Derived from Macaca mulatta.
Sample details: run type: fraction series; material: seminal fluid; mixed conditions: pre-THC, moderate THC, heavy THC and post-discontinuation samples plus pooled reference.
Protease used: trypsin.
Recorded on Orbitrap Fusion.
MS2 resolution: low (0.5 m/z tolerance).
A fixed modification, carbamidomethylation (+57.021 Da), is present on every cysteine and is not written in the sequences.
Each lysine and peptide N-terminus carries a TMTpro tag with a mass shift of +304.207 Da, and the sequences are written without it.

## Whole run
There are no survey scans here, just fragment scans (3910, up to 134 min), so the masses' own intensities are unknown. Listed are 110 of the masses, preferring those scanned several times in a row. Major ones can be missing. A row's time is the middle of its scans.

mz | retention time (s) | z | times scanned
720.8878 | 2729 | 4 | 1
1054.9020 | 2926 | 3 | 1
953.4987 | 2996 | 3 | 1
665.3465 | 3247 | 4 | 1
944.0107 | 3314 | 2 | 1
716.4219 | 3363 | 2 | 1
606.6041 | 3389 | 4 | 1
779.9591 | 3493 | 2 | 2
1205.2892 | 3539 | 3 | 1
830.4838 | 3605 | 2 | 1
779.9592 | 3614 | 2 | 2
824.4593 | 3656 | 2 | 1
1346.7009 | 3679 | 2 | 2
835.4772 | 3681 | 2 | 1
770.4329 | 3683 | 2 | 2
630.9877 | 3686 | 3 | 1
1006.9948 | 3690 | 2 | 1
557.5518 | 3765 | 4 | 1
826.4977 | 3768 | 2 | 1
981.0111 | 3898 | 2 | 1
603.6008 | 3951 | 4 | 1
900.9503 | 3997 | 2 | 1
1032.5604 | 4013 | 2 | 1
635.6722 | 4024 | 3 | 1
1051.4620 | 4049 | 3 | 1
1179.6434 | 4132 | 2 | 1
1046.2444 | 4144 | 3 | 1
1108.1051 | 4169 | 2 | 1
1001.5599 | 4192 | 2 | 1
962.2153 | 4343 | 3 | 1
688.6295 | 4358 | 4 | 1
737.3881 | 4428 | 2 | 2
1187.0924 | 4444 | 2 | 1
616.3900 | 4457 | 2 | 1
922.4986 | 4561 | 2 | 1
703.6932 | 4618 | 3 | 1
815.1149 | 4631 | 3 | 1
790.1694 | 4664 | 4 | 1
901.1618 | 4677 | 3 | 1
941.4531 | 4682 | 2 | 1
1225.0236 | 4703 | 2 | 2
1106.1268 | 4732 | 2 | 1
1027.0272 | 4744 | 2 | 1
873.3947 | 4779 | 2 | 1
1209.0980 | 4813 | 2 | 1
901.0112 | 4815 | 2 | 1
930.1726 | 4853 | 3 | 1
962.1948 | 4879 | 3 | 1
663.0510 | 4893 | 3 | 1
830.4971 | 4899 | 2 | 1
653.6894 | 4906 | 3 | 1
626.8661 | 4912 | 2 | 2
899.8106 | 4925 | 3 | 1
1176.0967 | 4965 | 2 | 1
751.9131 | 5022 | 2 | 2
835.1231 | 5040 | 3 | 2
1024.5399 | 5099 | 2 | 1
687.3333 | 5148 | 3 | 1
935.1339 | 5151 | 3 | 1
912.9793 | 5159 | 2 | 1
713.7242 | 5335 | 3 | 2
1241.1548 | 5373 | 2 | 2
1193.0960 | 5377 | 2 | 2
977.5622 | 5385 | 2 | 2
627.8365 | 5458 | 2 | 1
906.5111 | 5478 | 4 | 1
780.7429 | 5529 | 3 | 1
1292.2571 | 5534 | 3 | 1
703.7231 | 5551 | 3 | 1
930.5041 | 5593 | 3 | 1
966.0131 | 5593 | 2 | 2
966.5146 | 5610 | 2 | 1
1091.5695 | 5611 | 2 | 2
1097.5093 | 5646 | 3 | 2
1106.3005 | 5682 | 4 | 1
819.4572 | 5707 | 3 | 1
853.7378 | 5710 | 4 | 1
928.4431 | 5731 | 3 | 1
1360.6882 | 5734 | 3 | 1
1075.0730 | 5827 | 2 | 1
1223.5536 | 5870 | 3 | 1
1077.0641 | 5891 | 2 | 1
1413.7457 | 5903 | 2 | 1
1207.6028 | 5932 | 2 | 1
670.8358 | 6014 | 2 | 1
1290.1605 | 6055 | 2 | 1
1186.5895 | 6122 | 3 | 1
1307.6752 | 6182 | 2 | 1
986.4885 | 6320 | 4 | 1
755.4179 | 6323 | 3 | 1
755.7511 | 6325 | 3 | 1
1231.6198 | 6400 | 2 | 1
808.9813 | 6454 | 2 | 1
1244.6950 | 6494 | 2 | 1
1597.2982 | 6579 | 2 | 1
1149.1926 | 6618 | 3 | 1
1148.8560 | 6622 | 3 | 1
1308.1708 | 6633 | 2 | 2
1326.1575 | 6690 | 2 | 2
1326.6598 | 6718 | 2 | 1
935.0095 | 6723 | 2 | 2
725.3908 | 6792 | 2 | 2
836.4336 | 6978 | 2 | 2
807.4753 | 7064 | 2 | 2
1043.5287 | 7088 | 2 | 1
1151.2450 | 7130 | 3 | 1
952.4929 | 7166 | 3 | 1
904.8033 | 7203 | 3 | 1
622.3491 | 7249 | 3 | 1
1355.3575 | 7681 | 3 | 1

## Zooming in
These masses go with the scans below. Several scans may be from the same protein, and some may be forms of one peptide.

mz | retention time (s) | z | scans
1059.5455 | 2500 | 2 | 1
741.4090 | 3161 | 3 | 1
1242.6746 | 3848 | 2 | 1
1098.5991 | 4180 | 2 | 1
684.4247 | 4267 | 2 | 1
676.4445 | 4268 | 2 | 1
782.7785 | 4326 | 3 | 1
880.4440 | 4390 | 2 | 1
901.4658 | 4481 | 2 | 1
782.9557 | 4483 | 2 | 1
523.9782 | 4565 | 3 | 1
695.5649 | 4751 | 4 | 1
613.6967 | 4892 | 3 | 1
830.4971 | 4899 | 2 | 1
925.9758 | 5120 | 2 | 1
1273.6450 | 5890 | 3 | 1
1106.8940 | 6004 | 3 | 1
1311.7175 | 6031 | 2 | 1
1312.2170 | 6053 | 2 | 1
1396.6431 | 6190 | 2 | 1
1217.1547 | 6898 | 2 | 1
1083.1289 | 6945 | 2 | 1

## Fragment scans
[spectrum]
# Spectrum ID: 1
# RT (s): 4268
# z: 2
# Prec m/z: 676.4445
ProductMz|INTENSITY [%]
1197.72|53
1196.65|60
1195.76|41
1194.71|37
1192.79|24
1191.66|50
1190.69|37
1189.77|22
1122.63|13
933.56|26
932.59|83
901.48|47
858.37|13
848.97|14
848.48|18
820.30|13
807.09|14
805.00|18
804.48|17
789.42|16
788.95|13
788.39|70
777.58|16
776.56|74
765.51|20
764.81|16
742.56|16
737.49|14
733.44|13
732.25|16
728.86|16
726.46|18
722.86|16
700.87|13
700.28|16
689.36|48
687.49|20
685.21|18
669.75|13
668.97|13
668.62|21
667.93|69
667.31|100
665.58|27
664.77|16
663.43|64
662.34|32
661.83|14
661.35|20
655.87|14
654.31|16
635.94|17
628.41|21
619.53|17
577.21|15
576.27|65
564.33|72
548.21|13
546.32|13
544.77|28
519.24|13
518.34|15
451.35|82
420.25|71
Labelled peaks:
451.35: y1
564.33: y2
663.43: y3
776.56: y4
932.59: y6
420.25: b1
576.27: b3
689.36: b4
788.39: b5
901.48: b6
546.32: y2-18
548.21: a3
661.35: a4
667.31: parent-18(2+)
577.21: b3 isotope
777.58: y4 isotope
933.56: y6 isotope
Possible identities:
  DGVIVLK: confident, 98%
From: Cation-independent mannose-6-phosphate receptor (IGF2R, F6RDI1)

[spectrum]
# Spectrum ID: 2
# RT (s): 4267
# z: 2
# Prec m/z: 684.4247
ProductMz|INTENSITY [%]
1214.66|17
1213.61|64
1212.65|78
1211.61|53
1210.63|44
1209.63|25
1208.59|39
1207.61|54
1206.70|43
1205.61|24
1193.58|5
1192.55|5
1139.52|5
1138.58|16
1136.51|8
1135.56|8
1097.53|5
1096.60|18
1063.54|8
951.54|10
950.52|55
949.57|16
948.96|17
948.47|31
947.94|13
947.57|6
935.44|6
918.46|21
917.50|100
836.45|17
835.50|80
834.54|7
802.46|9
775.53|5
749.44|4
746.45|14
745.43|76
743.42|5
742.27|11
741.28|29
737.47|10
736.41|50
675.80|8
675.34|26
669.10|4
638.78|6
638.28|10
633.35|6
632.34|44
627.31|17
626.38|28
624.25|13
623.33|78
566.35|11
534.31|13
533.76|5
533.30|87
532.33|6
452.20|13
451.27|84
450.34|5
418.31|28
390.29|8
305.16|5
Labelled peaks:
451.27: y1
566.35: y2
623.33: y3
736.41: y4
835.50: y5
950.52: y6
418.31: b1
533.30: b2
632.34: b3
745.43: b4
802.46: b5
917.50: b6
390.29: a1
675.34: parent-18(2+)
452.20: y1 isotope
624.25: y3 isotope
633.35: b3 isotope
737.47: y4 isotope
746.45: b4 isotope
836.45: y5 isotope
918.46: b6 isotope
951.54: y6 isotope
Possible identities:
  LDVIGDK: confident, 99%
From: Cation-independent mannose-6-phosphate receptor (IGF2R, F6RDI1)

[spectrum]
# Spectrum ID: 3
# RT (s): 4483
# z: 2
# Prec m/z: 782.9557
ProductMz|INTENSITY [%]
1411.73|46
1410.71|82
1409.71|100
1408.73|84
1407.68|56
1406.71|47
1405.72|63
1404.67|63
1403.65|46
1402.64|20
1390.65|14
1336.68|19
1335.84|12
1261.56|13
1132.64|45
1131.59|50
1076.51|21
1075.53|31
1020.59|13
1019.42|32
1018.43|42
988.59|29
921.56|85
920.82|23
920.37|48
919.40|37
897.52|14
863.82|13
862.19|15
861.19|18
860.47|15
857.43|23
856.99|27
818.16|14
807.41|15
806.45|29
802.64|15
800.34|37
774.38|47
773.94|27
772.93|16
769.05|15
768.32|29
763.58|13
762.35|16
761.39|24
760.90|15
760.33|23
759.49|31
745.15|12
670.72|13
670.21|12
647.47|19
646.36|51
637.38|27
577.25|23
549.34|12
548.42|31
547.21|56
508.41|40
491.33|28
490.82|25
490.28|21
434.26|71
Labelled peaks:
490.28: y4
577.25: y5
806.45: y7
919.40: y8
1018.43: y9
1131.59: y10
434.26: b1
547.21: b2
646.36: b3
759.49: b4
860.47: b5
988.59: b6
1075.53: b7
1390.65: b10
773.94: parent-18(2+)
647.47: b3 isotope
807.41: y7 isotope
1019.42: y9 isotope
1076.51: b7 isotope
1132.64: y10 isotope
Possible identities:
  EIVLTQSPAFR: confident, 99%
From: Ig-like domain-containing protein (EGK_05556, G7NAL8)

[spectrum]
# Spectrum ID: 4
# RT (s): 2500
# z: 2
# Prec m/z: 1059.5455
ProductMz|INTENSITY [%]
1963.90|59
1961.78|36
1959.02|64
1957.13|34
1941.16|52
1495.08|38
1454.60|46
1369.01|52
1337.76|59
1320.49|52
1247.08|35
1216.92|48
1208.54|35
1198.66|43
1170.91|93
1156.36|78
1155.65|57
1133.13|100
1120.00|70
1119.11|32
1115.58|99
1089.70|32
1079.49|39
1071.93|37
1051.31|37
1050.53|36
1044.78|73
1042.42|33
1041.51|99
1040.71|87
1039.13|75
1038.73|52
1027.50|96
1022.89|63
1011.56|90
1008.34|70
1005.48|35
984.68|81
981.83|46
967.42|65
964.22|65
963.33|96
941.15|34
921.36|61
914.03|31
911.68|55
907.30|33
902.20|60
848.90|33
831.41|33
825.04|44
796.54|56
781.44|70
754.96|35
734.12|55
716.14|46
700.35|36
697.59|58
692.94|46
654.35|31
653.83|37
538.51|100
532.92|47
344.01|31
Labelled peaks:
538.51: y2
781.44: y4
1011.56: y6
1454.60: y10
921.36: b6
1008.34: b7
1208.54: b9
1337.76: b10
1050.53: parent-18(2+)
Possible identities:
  TGNSQESVTEQDSK: confident, 99%
From: IGKC*02 (IGKC, A0AA48P8U3)

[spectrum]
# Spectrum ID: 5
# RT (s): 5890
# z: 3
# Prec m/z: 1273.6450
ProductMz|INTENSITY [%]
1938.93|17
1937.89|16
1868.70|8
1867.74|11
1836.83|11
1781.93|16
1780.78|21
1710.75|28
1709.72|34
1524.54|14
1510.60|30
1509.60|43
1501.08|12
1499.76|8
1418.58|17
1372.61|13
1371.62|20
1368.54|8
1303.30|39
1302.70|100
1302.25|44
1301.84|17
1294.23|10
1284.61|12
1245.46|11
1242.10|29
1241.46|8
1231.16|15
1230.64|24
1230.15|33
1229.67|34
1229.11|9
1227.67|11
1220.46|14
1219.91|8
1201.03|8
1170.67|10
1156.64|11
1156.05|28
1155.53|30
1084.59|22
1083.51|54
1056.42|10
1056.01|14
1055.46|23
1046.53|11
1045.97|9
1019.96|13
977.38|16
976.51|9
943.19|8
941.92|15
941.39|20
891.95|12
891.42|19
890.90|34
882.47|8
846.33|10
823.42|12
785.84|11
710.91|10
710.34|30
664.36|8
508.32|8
Labelled peaks:
508.32: y2
710.34: y4
823.42: y5
1083.51: y7
1170.67: y8
1227.67: y9
1284.61: y10
1371.62: y11
1499.76: y12
785.84: y13(2+)
1780.78: y15
890.90: y15(2+)
941.39: y16(2+)
1055.46: y18(2+)
1155.53: y20(2+)
1509.60: b11
1709.72: b13
1937.89: b15
1019.96: b16(2+)
1368.54: b24(2+)
1046.53: y18-18(2+)
1084.59: y7 isotope
1372.61: y11 isotope
1510.60: b11 isotope
1710.75: b13 isotope
1781.93: y15 isotope
1938.93: b15 isotope
Possible identities:
  TCSLSGEQQDVSIDLTPLAQSGGSPYISDGK: fairly confident, 90%
From: Cation-independent mannose-6-phosphate receptor (IGF2R, F6RDI1)

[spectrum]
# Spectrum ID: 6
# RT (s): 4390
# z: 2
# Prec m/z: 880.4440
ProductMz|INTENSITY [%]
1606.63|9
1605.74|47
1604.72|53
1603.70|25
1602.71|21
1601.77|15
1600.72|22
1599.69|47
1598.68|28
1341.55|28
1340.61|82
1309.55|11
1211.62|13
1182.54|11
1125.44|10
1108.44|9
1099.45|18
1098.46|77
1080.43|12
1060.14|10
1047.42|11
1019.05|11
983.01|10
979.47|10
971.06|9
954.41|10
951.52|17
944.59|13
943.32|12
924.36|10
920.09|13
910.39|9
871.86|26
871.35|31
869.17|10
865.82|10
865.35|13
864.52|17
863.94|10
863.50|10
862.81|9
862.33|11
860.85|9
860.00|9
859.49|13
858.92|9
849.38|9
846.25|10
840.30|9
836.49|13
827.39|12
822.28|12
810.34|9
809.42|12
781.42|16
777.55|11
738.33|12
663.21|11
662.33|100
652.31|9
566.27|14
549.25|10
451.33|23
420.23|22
Labelled peaks:
549.25: y5
662.33: y6
924.36: y8
1125.44: y10
1182.54: y11
1340.61: y13
420.23: b1
836.49: b6
1098.46: b8
1211.62: b9
1080.43: b8-18
871.35: parent-18(2+)
663.21: y6 isotope
1099.45: b8 isotope
1341.55: y13 isotope
Possible identities:
  DGTGNSFDLSSLSR: confident, 99%
From: Cation-independent mannose-6-phosphate receptor (IGF2R, F6RDI1)

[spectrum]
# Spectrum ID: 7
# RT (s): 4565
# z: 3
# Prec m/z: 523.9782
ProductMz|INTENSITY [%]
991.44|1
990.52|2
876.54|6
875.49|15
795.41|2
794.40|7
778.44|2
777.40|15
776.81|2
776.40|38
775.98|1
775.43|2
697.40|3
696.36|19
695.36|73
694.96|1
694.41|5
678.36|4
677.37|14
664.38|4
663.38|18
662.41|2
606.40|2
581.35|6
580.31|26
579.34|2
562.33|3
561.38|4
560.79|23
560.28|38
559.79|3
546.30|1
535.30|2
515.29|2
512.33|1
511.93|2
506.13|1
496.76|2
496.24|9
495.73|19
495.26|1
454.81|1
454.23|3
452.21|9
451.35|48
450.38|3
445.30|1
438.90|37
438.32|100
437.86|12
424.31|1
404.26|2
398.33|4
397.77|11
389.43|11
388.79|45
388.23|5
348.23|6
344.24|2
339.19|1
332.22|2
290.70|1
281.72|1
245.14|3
Labelled peaks:
451.35: y1
580.31: y2
695.36: y3
348.23: y3(2+)
794.40: y4
397.77: y4(2+)
454.23: y5(2+)
663.38: b3
776.40: b4
388.79: b4(2+)
875.49: b5
438.32: b5(2+)
990.52: b6
495.73: b6(2+)
560.28: b7(2+)
677.37: y3-18
452.21: y1 isotope
581.35: y2 isotope
664.38: b3 isotope
696.36: y3 isotope
795.41: y4 isotope
876.54: b5 isotope
991.44: b6 isotope
Possible identities:
  VMQIVDEK: confident, 99%
From: Acid ceramidase (ASAH1, F6S5E6)

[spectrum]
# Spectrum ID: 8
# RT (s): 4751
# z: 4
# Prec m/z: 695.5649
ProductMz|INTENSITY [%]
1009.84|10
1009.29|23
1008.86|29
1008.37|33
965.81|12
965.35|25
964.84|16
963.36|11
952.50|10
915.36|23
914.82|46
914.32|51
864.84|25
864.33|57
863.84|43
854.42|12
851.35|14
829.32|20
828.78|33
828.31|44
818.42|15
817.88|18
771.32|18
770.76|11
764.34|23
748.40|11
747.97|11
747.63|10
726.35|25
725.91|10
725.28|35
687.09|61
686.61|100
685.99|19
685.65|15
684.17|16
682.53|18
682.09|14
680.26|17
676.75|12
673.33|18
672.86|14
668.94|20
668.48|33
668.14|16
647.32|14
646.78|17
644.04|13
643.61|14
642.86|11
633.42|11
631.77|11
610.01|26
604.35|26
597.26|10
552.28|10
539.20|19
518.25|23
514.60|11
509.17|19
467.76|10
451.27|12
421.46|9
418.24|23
Labelled peaks:
539.20: y4
725.28: y5
854.42: y6
631.77: y9(2+)
770.76: y11(2+)
828.31: y12(2+)
864.33: y13(2+)
914.32: y14(2+)
964.84: y15(2+)
1008.37: y16(2+)
418.24: b1
604.35: b2
764.34: b3
851.35: b4
952.50: b5
963.36: b13(2+)
Possible identities:
  LWCSTTADYDRDHEWGFCR: confident, 99%
From: Cation-independent mannose-6-phosphate receptor (IGF2R, F6RDI1)

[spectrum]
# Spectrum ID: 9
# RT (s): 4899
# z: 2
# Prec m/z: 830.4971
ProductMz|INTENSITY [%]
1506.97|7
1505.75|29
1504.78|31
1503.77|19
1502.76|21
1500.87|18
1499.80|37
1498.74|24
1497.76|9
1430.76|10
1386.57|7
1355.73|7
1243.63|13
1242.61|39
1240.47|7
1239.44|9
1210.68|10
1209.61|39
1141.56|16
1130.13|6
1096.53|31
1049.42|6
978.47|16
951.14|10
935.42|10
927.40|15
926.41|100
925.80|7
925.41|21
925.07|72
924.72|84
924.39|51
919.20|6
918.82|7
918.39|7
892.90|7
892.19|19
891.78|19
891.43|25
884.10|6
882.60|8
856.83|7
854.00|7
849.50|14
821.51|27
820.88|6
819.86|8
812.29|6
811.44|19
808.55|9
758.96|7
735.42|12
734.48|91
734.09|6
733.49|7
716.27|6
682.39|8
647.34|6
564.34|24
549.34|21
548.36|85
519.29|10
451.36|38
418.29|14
Labelled peaks:
451.36: y1
564.34: y2
734.48: y4
849.50: y5
978.47: y6
1141.56: y7
1242.61: y8
418.29: b1
519.29: b2
682.39: b3
811.44: b4
926.41: b5
1096.53: b7
1209.61: b8
821.51: parent-18(2+)
735.42: y4 isotope
812.29: b4 isotope
927.40: b5 isotope
1210.68: b8 isotope
1243.63: y8 isotope
Possible identities:
  LTYEN[Deamidated]GLLK: confident, 99%
From: Cation-independent mannose-6-phosphate receptor (IGF2R, F6RDI1)

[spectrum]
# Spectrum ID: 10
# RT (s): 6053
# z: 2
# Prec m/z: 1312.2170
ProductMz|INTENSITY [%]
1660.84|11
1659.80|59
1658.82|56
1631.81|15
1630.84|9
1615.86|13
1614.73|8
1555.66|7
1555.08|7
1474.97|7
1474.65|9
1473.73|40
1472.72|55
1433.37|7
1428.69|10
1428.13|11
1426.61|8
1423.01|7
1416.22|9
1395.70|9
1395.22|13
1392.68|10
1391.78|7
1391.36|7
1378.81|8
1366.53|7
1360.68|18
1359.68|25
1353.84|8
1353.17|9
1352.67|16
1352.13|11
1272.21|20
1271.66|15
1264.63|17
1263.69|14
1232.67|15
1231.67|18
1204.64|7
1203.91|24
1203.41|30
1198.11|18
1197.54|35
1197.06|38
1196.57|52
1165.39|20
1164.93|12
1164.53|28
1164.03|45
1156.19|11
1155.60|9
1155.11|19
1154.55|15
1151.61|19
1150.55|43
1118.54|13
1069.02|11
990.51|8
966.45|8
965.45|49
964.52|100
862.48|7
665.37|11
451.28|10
Labelled peaks:
451.28: y1
665.37: y3
964.52: y6
1150.55: y7
1263.69: y8
1391.78: y9
862.48: b5
990.51: b6
1118.54: b7
1231.67: b8
1359.68: b9
1472.72: b10
1658.82: b11
1614.73: y11-18
1615.86: y11-17
1630.84: a11
965.45: y6 isotope
1151.61: y7 isotope
1232.67: b8 isotope
1360.68: b9 isotope
1473.73: b10 isotope
1659.80: b11 isotope
Possible identities:
  VELSEQQLQLWPSDVDK at M+1: fairly confident, 90%
From: 2',3'-cyclic-nucleotide 3'-phosphodiesterase (CNP, A0A5K1UN37)

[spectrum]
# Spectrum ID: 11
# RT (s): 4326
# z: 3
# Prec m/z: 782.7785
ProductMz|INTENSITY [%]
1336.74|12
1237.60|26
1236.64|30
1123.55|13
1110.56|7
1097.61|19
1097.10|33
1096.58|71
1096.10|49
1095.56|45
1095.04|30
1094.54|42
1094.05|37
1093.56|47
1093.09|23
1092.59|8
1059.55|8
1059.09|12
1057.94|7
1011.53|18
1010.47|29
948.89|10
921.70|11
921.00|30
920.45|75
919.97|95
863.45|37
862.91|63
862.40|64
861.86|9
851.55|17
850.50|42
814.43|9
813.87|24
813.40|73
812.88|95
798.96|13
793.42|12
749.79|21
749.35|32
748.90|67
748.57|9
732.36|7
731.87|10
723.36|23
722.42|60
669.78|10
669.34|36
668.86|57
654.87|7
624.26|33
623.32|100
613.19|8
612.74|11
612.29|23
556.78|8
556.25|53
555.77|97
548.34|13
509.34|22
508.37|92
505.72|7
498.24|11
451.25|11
Labelled peaks:
451.25: y1
508.37: y2
623.32: y3
722.42: y4
793.42: y5
850.50: y6
1010.47: y7
505.72: y7(2+)
1123.55: y8
1236.64: y9
498.24: b3(2+)
1110.56: b4
555.77: b4(2+)
612.29: b5(2+)
1336.74: b6
668.86: b6(2+)
748.90: b7(2+)
812.88: b9(2+)
862.40: b10(2+)
919.97: b11(2+)
1092.59: b4-18
509.34: y2 isotope
624.26: y3 isotope
723.36: y4 isotope
851.55: y6 isotope
1011.53: y7 isotope
1237.60: y9 isotope
Possible identities:
  EKEDLLCGAVDGK: confident, 99%
From: Cation-independent mannose-6-phosphate receptor (IGF2R, F6RDI1)

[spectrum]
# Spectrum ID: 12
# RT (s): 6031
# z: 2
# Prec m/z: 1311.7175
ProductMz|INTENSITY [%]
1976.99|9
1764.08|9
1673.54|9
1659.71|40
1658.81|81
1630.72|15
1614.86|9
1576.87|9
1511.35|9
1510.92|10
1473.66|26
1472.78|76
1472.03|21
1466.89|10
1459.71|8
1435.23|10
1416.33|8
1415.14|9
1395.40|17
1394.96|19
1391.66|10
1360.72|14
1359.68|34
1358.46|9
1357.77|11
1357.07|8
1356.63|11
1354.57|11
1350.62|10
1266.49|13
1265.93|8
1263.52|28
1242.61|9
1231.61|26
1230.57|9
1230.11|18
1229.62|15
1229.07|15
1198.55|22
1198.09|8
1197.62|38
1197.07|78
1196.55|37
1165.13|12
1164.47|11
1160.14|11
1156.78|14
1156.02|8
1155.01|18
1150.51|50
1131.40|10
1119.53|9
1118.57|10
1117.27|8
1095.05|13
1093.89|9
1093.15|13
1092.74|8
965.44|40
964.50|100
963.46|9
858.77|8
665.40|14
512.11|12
Labelled peaks:
665.40: y3
964.50: y6
1150.51: y7
1263.52: y8
1391.66: y9
1976.99: y14
1118.57: b7
1231.61: b8
1359.68: b9
1472.78: b10
1658.81: b11
1614.86: y11-18
965.44: y6 isotope
1119.53: b7 isotope
1360.72: b9 isotope
1473.66: b10 isotope
1659.71: b11 isotope
Possible identities:
  VELSEQQLQLWPSDVDK: fairly confident, 90%
From: 2',3'-cyclic-nucleotide 3'-phosphodiesterase (CNP, A0A5K1UN37)

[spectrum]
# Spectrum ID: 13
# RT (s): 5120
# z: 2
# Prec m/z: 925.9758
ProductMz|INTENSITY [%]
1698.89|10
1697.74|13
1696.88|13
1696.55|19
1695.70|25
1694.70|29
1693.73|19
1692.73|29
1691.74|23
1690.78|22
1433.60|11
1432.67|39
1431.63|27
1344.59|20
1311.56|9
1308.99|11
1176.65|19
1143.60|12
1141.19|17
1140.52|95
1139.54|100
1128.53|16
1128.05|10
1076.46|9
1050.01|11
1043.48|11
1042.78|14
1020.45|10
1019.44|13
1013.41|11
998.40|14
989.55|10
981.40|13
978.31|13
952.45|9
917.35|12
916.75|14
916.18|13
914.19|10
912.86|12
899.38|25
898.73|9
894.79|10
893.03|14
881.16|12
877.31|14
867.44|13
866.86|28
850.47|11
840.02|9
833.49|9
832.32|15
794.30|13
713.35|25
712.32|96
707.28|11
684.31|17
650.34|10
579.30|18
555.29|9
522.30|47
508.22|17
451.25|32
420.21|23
Labelled peaks:
579.30: y4
832.32: y7
1139.54: y10
1431.63: y12
420.21: b1
712.32: b3
1019.44: b6
1076.46: b7
1432.67: b10
555.29: a2
684.31: a3
713.35: b3 isotope
833.49: y7 isotope
1020.45: b6 isotope
1433.60: b10 isotope
Possible identities:
  DYEPPLGPVCPFR: confident, 99%
From: Decorin (DCN, G7N7Y2)

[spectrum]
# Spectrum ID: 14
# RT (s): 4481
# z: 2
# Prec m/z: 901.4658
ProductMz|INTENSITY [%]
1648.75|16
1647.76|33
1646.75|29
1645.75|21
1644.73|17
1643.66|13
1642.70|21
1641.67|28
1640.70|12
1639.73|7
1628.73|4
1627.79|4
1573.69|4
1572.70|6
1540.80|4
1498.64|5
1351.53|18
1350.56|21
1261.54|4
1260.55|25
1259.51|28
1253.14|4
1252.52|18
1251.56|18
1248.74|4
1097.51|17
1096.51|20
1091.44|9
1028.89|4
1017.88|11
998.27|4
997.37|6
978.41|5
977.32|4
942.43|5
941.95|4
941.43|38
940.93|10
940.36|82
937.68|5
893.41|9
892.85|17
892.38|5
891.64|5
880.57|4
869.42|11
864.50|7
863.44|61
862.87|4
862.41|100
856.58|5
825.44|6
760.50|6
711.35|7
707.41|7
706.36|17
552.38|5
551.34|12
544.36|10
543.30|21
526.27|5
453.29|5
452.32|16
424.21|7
Labelled peaks:
543.30: y5
706.36: y6
862.41: y8
1091.44: y10
1251.56: y11
1350.56: y12
452.32: b1
551.34: b2
711.35: b3
825.44: b4
940.36: b5
997.37: b6
1096.51: b7
1259.51: b8
1540.80: b11
1627.79: b12
526.27: y5-17
424.21: a1
892.38: parent-18(2+)
893.41: parent-17(2+)
453.29: b1 isotope
544.36: y5 isotope
552.38: b2 isotope
707.41: y6 isotope
998.27: b6 isotope
1097.51: b7 isotope
1252.52: y11 isotope
1260.55: b8 isotope
1351.53: y12 isotope
1628.73: b12 isotope
Possible identities:
  FVCNDGVYPAISR: confident, 99%
From: Cation-independent mannose-6-phosphate receptor (IGF2R, F6RDI1)

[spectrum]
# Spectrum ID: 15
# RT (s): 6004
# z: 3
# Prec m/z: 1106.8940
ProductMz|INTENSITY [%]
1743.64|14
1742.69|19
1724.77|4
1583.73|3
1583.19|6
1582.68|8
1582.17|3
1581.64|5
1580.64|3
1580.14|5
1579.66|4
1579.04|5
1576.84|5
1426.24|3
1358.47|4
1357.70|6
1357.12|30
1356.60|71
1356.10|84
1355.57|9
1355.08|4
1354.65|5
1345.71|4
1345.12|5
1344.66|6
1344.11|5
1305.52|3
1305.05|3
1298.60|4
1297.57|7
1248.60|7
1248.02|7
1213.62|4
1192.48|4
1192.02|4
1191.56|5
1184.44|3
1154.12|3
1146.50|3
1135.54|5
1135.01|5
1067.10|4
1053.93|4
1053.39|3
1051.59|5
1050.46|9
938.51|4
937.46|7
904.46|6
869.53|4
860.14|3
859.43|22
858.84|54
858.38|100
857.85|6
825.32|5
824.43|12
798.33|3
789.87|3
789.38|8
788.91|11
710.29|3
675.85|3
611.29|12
Labelled peaks:
611.29: y2
710.29: y3
824.43: y4
937.46: y5
1050.46: y6
1213.62: y7
675.85: y8(2+)
1576.84: y10
788.91: y10(2+)
798.33: b4
1184.44: b7
1297.57: b8
1742.69: b13
1053.39: b16(2+)
1135.01: b17(2+)
1191.56: b18(2+)
1248.02: b19(2+)
1305.05: b20(2+)
1354.65: b21(2+)
1724.77: b13-18
825.32: y4 isotope
938.51: y5 isotope
1051.59: y6 isotope
1298.60: b8 isotope
1743.64: b13 isotope
Possible identities:
  YSENWEAITATGDPEHYLINVCK: confident, 99%
From: Cation-independent mannose-6-phosphate receptor (IGF2R, F6RDI1)

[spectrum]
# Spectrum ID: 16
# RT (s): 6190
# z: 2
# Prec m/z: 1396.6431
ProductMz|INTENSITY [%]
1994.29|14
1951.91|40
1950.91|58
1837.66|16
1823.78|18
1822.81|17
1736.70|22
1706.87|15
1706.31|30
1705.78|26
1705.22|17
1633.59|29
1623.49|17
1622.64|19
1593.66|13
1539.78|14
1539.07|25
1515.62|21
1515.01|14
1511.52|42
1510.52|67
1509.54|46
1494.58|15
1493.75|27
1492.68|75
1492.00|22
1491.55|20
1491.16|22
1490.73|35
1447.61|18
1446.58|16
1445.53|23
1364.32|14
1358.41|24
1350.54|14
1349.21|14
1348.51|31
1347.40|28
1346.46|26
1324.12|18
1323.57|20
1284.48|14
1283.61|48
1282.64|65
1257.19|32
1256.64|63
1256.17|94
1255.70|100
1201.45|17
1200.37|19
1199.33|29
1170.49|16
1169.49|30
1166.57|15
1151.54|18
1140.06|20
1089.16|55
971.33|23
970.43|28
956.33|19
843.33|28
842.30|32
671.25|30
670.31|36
Labelled peaks: no ion series assigned
Possible identities: none found

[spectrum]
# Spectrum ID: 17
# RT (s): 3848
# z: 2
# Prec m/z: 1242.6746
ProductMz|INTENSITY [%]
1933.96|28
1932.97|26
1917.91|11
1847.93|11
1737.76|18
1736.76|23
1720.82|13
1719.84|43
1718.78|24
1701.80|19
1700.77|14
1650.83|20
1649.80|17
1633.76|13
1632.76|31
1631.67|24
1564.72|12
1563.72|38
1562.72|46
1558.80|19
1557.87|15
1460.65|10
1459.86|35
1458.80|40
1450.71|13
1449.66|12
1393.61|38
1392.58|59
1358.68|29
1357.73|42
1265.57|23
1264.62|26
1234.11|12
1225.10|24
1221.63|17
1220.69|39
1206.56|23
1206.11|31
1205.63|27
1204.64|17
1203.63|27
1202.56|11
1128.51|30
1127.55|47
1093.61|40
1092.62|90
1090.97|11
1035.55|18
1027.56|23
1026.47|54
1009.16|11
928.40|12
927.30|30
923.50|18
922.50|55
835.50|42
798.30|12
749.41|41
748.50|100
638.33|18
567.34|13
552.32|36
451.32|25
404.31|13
Labelled peaks:
451.32: y1
552.32: y2
748.50: y4
835.50: y5
922.50: y6
1035.55: y7
1092.62: y8
1220.69: y9
1357.73: y10
1458.80: y11
1557.87: y12
1917.91: y15
404.31: b1
567.34: b2
638.33: b3
798.30: b4
927.30: b5
1026.47: b6
1127.55: b7
1264.62: b8
1392.58: b9
1449.66: b10
1562.72: b11
1649.80: b12
1736.76: b13
1932.97: b15
1203.63: y9-17
1632.76: b12-17
1718.78: b13-18
749.41: y4 isotope
923.50: y6 isotope
928.40: b5 isotope
1027.56: b6 isotope
1093.61: y8 isotope
1128.51: b7 isotope
1204.64: y9-17 isotope
1221.63: y9 isotope
1265.57: b8 isotope
1358.68: y10 isotope
1393.61: b9 isotope
1450.71: b10 isotope
1459.86: y11 isotope
1563.72: b11 isotope
1633.76: b12-17 isotope
1650.83: b12 isotope
1737.76: b13 isotope
1933.96: b15 isotope
Possible identities:
  VYACEVTHQGLSSPVTK: confident, 99%
From: IGKC*02 (IGKC, A0AA48P8U3)

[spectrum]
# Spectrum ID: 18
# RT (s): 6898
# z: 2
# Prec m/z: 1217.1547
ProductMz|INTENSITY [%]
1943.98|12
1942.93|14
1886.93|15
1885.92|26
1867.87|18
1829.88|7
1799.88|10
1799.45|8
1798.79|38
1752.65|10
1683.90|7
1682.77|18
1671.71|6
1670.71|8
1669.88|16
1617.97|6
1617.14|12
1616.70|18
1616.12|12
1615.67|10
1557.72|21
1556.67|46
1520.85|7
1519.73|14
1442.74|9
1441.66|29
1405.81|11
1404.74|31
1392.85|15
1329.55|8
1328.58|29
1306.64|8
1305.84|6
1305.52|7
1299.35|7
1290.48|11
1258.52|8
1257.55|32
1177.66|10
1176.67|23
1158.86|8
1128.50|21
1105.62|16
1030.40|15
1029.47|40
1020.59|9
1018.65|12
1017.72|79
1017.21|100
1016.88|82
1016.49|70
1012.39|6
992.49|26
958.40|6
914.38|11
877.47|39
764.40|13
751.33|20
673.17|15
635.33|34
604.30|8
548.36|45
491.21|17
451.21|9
Labelled peaks:
451.21: y1
548.36: y2
635.33: y3
764.40: y4
877.47: y5
992.49: y6
1105.62: y7
1176.67: y8
1305.52: y9
1404.74: y10
1519.73: y11
1682.77: y12
1829.88: y13
1942.93: y14
491.21: b2
604.30: b3
751.33: b4
914.38: b5
1029.47: b6
1128.50: b7
1257.55: b8
1328.58: b9
1441.66: b10
1556.67: b11
1669.88: b12
1798.79: b13
1885.92: b14
1020.59: y15-18(2+)
1012.39: b6-17
1867.87: b14-18
1030.40: b6 isotope
1177.66: y8 isotope
1258.52: b8 isotope
1329.55: b9 isotope
1405.81: y10 isotope
1442.74: b10 isotope
1520.85: y11 isotope
1557.72: b11 isotope
1670.71: b12 isotope
1683.90: y12 isotope
1886.93: b14 isotope
1943.98: y14 isotope
Possible identities:
  ADLFYDVEALDLESPK: confident, 99%
From: Histidine-rich glycoprotein (HRG, F6ZZL9)

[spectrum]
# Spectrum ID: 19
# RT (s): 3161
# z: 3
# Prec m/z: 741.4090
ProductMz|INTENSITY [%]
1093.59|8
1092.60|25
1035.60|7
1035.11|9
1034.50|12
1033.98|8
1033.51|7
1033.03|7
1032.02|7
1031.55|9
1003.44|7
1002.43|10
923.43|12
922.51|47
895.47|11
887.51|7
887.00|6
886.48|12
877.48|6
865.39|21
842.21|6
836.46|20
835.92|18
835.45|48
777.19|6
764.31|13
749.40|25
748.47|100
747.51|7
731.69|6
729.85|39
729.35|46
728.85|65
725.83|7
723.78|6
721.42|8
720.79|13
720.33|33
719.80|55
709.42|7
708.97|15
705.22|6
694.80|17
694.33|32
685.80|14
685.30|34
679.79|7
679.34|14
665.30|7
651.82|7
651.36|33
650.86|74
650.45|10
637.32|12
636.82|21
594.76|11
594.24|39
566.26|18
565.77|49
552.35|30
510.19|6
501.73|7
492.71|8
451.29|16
Against scan 17, the neutral mass is about 262.13 Da lighter. The peaks in common include scan 17's y1, y2, y4, y5, y6 and y8. Shifted by that mass: that scan's b5 to 665.30 (b3 here), b6 to 764.31 (b4 here), b7 to 865.39 (b5 here), b8 to 1002.43 (b6 here).
Labelled peaks:
451.29: y1
552.35: y2
651.36: y3
748.47: y4
835.45: y5
922.51: y6
1092.60: y8
679.34: y10(2+)
665.30: b3
764.31: b4
865.39: b5
1002.43: b6
501.73: b6(2+)
565.77: b7(2+)
594.24: b8(2+)
650.86: b9(2+)
694.33: b10(2+)
835.92: b13(2+)
886.48: b14(2+)
685.30: b10-18(2+)
728.85: b11-18(2+)
877.48: b14-18(2+)
637.32: a3
749.40: y4 isotope
923.43: y6 isotope
1003.44: b6 isotope
1093.59: y8 isotope
Possible identities:
  ACEVTHQGLSSPVTK: confident, 99%
From: IGKC*02 (IGKC, A0AA48P8U3)

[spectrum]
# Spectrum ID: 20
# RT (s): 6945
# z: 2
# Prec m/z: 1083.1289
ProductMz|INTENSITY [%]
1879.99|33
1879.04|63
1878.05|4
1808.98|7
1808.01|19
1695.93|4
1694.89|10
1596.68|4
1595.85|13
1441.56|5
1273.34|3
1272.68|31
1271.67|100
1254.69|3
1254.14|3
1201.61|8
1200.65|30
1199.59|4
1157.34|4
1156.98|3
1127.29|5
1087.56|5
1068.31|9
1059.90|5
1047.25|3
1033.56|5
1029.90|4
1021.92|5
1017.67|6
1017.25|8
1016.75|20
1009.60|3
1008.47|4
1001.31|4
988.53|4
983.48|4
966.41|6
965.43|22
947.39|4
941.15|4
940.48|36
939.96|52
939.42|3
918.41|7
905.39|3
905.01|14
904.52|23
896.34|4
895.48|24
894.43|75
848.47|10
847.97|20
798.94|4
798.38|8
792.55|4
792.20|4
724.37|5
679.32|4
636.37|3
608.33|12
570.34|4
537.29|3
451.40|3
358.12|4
Labelled peaks: no ion series assigned
Possible identities: no peptide assigned

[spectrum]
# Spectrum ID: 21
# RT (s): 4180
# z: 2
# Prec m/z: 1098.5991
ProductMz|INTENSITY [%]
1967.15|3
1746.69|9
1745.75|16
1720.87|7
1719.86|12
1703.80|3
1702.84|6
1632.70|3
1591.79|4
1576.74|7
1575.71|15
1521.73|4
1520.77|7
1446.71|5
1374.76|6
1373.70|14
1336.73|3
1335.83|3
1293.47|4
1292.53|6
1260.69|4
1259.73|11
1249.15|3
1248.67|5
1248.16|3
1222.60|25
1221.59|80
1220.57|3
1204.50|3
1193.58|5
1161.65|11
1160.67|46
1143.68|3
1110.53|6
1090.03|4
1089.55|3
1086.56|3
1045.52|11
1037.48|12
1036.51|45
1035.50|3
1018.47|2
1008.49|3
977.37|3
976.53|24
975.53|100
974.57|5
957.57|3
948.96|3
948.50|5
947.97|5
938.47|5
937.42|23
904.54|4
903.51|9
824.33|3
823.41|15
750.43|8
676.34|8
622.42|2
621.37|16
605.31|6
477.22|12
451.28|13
Labelled peaks:
451.28: y1
621.37: y3
750.43: y4
975.53: y6
1160.67: y8
1259.73: y9
1373.70: y10
1520.77: y11
1591.79: y12
1719.86: y13
477.22: b2
605.31: b3
676.34: b4
823.41: b5
937.42: b6
1036.51: b7
1221.59: b9
1446.71: b11
1575.71: b12
1632.70: b13
1745.75: b14
957.57: y6-18
1086.56: y7-17
1143.68: y8-17
1702.84: y13-17
1018.47: b7-18
1204.50: b9-17
1008.49: a7
1193.58: a9
1089.55: parent-18(2+)
622.42: y3 isotope
824.33: b5 isotope
938.47: b6 isotope
976.53: y6 isotope
1037.48: b7 isotope
1161.65: y8 isotope
1222.60: b9 isotope
1260.69: y9 isotope
1374.76: y10 isotope
1521.73: y11 isotope
1576.74: b12 isotope
1703.80: y13-17 isotope
1720.87: y13 isotope
1746.69: b14 isotope
Possible identities:
  GDQAFNVGQPQEGLK: confident, 99%
From: Cation-independent mannose-6-phosphate receptor (IGF2R, F6RDI1)

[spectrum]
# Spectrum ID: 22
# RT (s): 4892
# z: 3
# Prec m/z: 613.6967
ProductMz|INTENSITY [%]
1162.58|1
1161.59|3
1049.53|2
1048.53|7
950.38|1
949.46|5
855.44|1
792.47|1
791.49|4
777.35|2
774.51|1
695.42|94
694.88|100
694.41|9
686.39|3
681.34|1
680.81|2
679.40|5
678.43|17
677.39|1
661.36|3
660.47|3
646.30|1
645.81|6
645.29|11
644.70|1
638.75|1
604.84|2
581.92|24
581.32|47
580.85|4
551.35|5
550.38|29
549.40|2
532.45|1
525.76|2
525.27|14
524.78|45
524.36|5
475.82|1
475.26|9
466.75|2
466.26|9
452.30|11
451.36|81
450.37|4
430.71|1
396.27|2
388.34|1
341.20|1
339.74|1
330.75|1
Labelled peaks:
451.36: y1
550.38: y2
678.43: y3
791.49: y4
777.35: b4
949.46: b6
475.26: b6(2+)
1048.53: b7
524.78: b7(2+)
1161.59: b8
645.29: b9(2+)
694.88: b10(2+)
660.47: y3-18
661.36: y3-17
466.26: b6-18(2+)
581.32: y8(2+) or b8(2+)
452.30: y1 isotope
551.35: y2 isotope
679.40: y3 isotope
792.47: y4 isotope
950.38: b6 isotope
1049.53: b7 isotope
1162.58: b8 isotope
Possible identities:
  DEEVTAVLQVK: confident, 99%
From: Prolactin-inducible protein homolog (PIP, A0A5F7ZLR3)

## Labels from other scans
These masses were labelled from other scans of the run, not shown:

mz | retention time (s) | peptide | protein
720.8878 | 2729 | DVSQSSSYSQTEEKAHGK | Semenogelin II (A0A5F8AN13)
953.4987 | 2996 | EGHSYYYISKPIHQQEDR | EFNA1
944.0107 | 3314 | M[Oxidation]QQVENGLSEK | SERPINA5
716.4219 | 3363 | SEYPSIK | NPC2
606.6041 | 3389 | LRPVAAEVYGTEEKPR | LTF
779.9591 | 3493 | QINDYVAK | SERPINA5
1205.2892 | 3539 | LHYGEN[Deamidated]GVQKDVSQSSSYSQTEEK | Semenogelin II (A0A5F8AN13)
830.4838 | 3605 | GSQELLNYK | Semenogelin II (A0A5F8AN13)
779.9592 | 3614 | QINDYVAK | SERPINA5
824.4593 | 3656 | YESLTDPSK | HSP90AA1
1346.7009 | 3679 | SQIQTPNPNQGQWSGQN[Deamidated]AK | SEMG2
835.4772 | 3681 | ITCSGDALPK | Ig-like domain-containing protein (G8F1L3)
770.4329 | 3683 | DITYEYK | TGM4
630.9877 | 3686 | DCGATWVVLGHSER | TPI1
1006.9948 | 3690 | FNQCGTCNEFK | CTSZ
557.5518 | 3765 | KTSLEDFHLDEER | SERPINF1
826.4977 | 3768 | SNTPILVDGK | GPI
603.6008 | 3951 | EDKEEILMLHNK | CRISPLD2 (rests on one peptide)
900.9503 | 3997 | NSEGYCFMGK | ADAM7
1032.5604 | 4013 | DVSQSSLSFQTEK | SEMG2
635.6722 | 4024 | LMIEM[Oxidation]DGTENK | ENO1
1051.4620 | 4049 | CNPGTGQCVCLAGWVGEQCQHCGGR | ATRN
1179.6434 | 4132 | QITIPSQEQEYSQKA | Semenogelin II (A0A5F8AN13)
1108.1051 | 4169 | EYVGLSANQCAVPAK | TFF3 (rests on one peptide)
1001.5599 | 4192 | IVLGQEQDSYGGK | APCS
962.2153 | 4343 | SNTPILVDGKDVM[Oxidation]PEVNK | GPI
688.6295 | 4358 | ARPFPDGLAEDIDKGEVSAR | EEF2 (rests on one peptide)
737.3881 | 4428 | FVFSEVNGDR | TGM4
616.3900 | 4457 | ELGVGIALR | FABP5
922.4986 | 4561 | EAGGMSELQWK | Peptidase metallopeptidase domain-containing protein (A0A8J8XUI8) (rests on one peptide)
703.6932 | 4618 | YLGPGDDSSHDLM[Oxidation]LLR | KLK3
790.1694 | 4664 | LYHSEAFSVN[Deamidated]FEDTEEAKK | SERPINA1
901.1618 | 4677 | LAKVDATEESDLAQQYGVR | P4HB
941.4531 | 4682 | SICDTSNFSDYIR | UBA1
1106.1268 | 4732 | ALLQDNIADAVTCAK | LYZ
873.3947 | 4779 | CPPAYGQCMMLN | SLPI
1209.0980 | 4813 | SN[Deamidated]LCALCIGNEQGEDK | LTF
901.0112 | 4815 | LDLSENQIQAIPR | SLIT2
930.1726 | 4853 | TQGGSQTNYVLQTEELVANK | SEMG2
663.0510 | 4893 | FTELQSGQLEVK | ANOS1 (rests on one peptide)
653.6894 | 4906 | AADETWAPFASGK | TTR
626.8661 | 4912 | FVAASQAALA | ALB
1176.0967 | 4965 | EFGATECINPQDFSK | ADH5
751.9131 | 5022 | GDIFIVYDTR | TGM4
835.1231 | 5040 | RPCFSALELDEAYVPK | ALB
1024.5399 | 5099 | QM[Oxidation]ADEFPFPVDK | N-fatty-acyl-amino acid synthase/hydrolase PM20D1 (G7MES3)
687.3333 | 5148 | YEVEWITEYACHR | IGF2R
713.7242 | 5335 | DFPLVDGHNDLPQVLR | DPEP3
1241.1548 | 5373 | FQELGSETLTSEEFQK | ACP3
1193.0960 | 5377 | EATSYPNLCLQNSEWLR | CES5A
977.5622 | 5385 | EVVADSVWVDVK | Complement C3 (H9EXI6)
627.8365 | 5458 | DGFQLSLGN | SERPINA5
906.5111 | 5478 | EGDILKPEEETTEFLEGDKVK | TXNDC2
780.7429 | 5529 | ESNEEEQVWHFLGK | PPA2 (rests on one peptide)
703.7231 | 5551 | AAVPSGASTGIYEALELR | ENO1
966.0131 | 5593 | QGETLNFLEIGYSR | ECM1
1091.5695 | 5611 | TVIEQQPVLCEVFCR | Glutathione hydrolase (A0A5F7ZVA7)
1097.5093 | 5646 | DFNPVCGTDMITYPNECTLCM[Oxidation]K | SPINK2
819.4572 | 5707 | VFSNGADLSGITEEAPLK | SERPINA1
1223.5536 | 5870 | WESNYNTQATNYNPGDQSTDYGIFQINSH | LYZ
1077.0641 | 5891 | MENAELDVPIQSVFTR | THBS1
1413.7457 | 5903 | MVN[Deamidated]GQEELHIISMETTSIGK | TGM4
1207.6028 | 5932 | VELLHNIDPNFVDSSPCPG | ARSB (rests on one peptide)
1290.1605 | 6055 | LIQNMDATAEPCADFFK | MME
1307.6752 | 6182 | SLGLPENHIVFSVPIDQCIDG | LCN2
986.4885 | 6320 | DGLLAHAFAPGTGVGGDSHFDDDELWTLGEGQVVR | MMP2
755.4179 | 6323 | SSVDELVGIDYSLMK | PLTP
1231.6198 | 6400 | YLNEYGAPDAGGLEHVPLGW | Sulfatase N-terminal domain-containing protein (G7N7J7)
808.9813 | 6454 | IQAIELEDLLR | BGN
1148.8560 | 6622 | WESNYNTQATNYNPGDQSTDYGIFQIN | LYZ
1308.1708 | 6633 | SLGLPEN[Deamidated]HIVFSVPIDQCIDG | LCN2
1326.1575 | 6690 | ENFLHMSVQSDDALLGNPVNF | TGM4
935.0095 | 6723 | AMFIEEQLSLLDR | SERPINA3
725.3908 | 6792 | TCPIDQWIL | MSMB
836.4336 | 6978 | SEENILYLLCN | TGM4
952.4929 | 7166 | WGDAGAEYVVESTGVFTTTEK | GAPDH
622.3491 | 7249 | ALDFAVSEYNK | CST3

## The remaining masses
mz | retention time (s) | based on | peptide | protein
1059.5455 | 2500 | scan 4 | TGNSQESVTEQDSK | IGKC
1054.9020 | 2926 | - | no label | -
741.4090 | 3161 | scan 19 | ACEVTHQGLSSPVTK | IGKC
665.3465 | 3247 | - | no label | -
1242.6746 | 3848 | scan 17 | VYACEVTHQGLSSPVTK | IGKC
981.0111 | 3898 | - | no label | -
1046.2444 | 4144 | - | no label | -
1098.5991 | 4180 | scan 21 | GDQAFNVGQPQEGLK | IGF2R
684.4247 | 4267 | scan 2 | LDVIGDK | IGF2R
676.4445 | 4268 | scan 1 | DGVIVLK | IGF2R
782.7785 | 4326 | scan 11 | EKEDLLCGAVDGK | IGF2R
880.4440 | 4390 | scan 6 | DGTGNSFDLSSLSR | IGF2R
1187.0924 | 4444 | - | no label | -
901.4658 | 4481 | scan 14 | FVCNDGVYPAISR | IGF2R
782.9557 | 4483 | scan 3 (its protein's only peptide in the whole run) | EIVLTQSPAFR | Ig-like domain-containing protein (G7NAL8) (rests on one peptide)
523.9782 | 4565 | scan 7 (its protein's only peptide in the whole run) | VMQIVDEK | ASAH1 (rests on one peptide)
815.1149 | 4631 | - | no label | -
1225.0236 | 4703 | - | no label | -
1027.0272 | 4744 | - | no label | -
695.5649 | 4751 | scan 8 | LWCSTTADYDRDHEWGFCR | IGF2R
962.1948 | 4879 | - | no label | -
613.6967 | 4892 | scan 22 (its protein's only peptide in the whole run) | DEEVTAVLQVK | PIP (rests on one peptide)
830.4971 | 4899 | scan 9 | LTYEN[Deamidated]GLLK | IGF2R
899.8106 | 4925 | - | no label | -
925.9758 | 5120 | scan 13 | DYEPPLGPVCPFR | DCN
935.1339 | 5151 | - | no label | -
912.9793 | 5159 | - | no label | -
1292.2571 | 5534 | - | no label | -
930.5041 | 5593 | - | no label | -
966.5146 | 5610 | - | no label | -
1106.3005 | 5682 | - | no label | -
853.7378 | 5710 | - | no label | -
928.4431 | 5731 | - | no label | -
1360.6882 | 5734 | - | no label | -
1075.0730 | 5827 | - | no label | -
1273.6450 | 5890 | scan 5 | TCSLSGEQQDVSIDLTPLAQSGGSPYISDGK | IGF2R
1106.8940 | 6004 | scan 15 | YSENWEAITATGDPEHYLINVCK | IGF2R
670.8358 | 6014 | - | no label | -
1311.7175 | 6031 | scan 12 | VELSEQQLQLWPSDVDK | CNP
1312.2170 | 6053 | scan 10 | VELSEQQLQLWPSDVDK at M+1 | CNP
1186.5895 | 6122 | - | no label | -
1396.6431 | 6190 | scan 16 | no label | -
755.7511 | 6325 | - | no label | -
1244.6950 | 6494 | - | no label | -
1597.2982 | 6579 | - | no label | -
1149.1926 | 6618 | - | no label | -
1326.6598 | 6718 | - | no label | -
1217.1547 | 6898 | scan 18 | ADLFYDVEALDLESPK | HRG
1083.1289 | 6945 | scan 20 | no label | -
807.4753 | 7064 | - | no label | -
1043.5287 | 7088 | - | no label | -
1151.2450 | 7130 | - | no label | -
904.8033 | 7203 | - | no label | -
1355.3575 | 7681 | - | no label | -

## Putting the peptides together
- Scans 1, 2, 5, 6, 8, 9, 11, 14, 15 and 21: 10 peptides of Cation-independent mannose-6-phosphate receptor (IGF2R, F6RDI1). These scans cover residues 239-253, 327-357, 469-481, 1040-1052, 1302-1310, 1373-1409, 1448-1454, 1925-1943 and 2065-2071 of its 2491 residues.
- Scans 4, 17 and 19: 3 peptides of IGKC*02 (IGKC, A0AA48P8U3). These scans cover residues 48-61 and 83-99 of its 106 residues.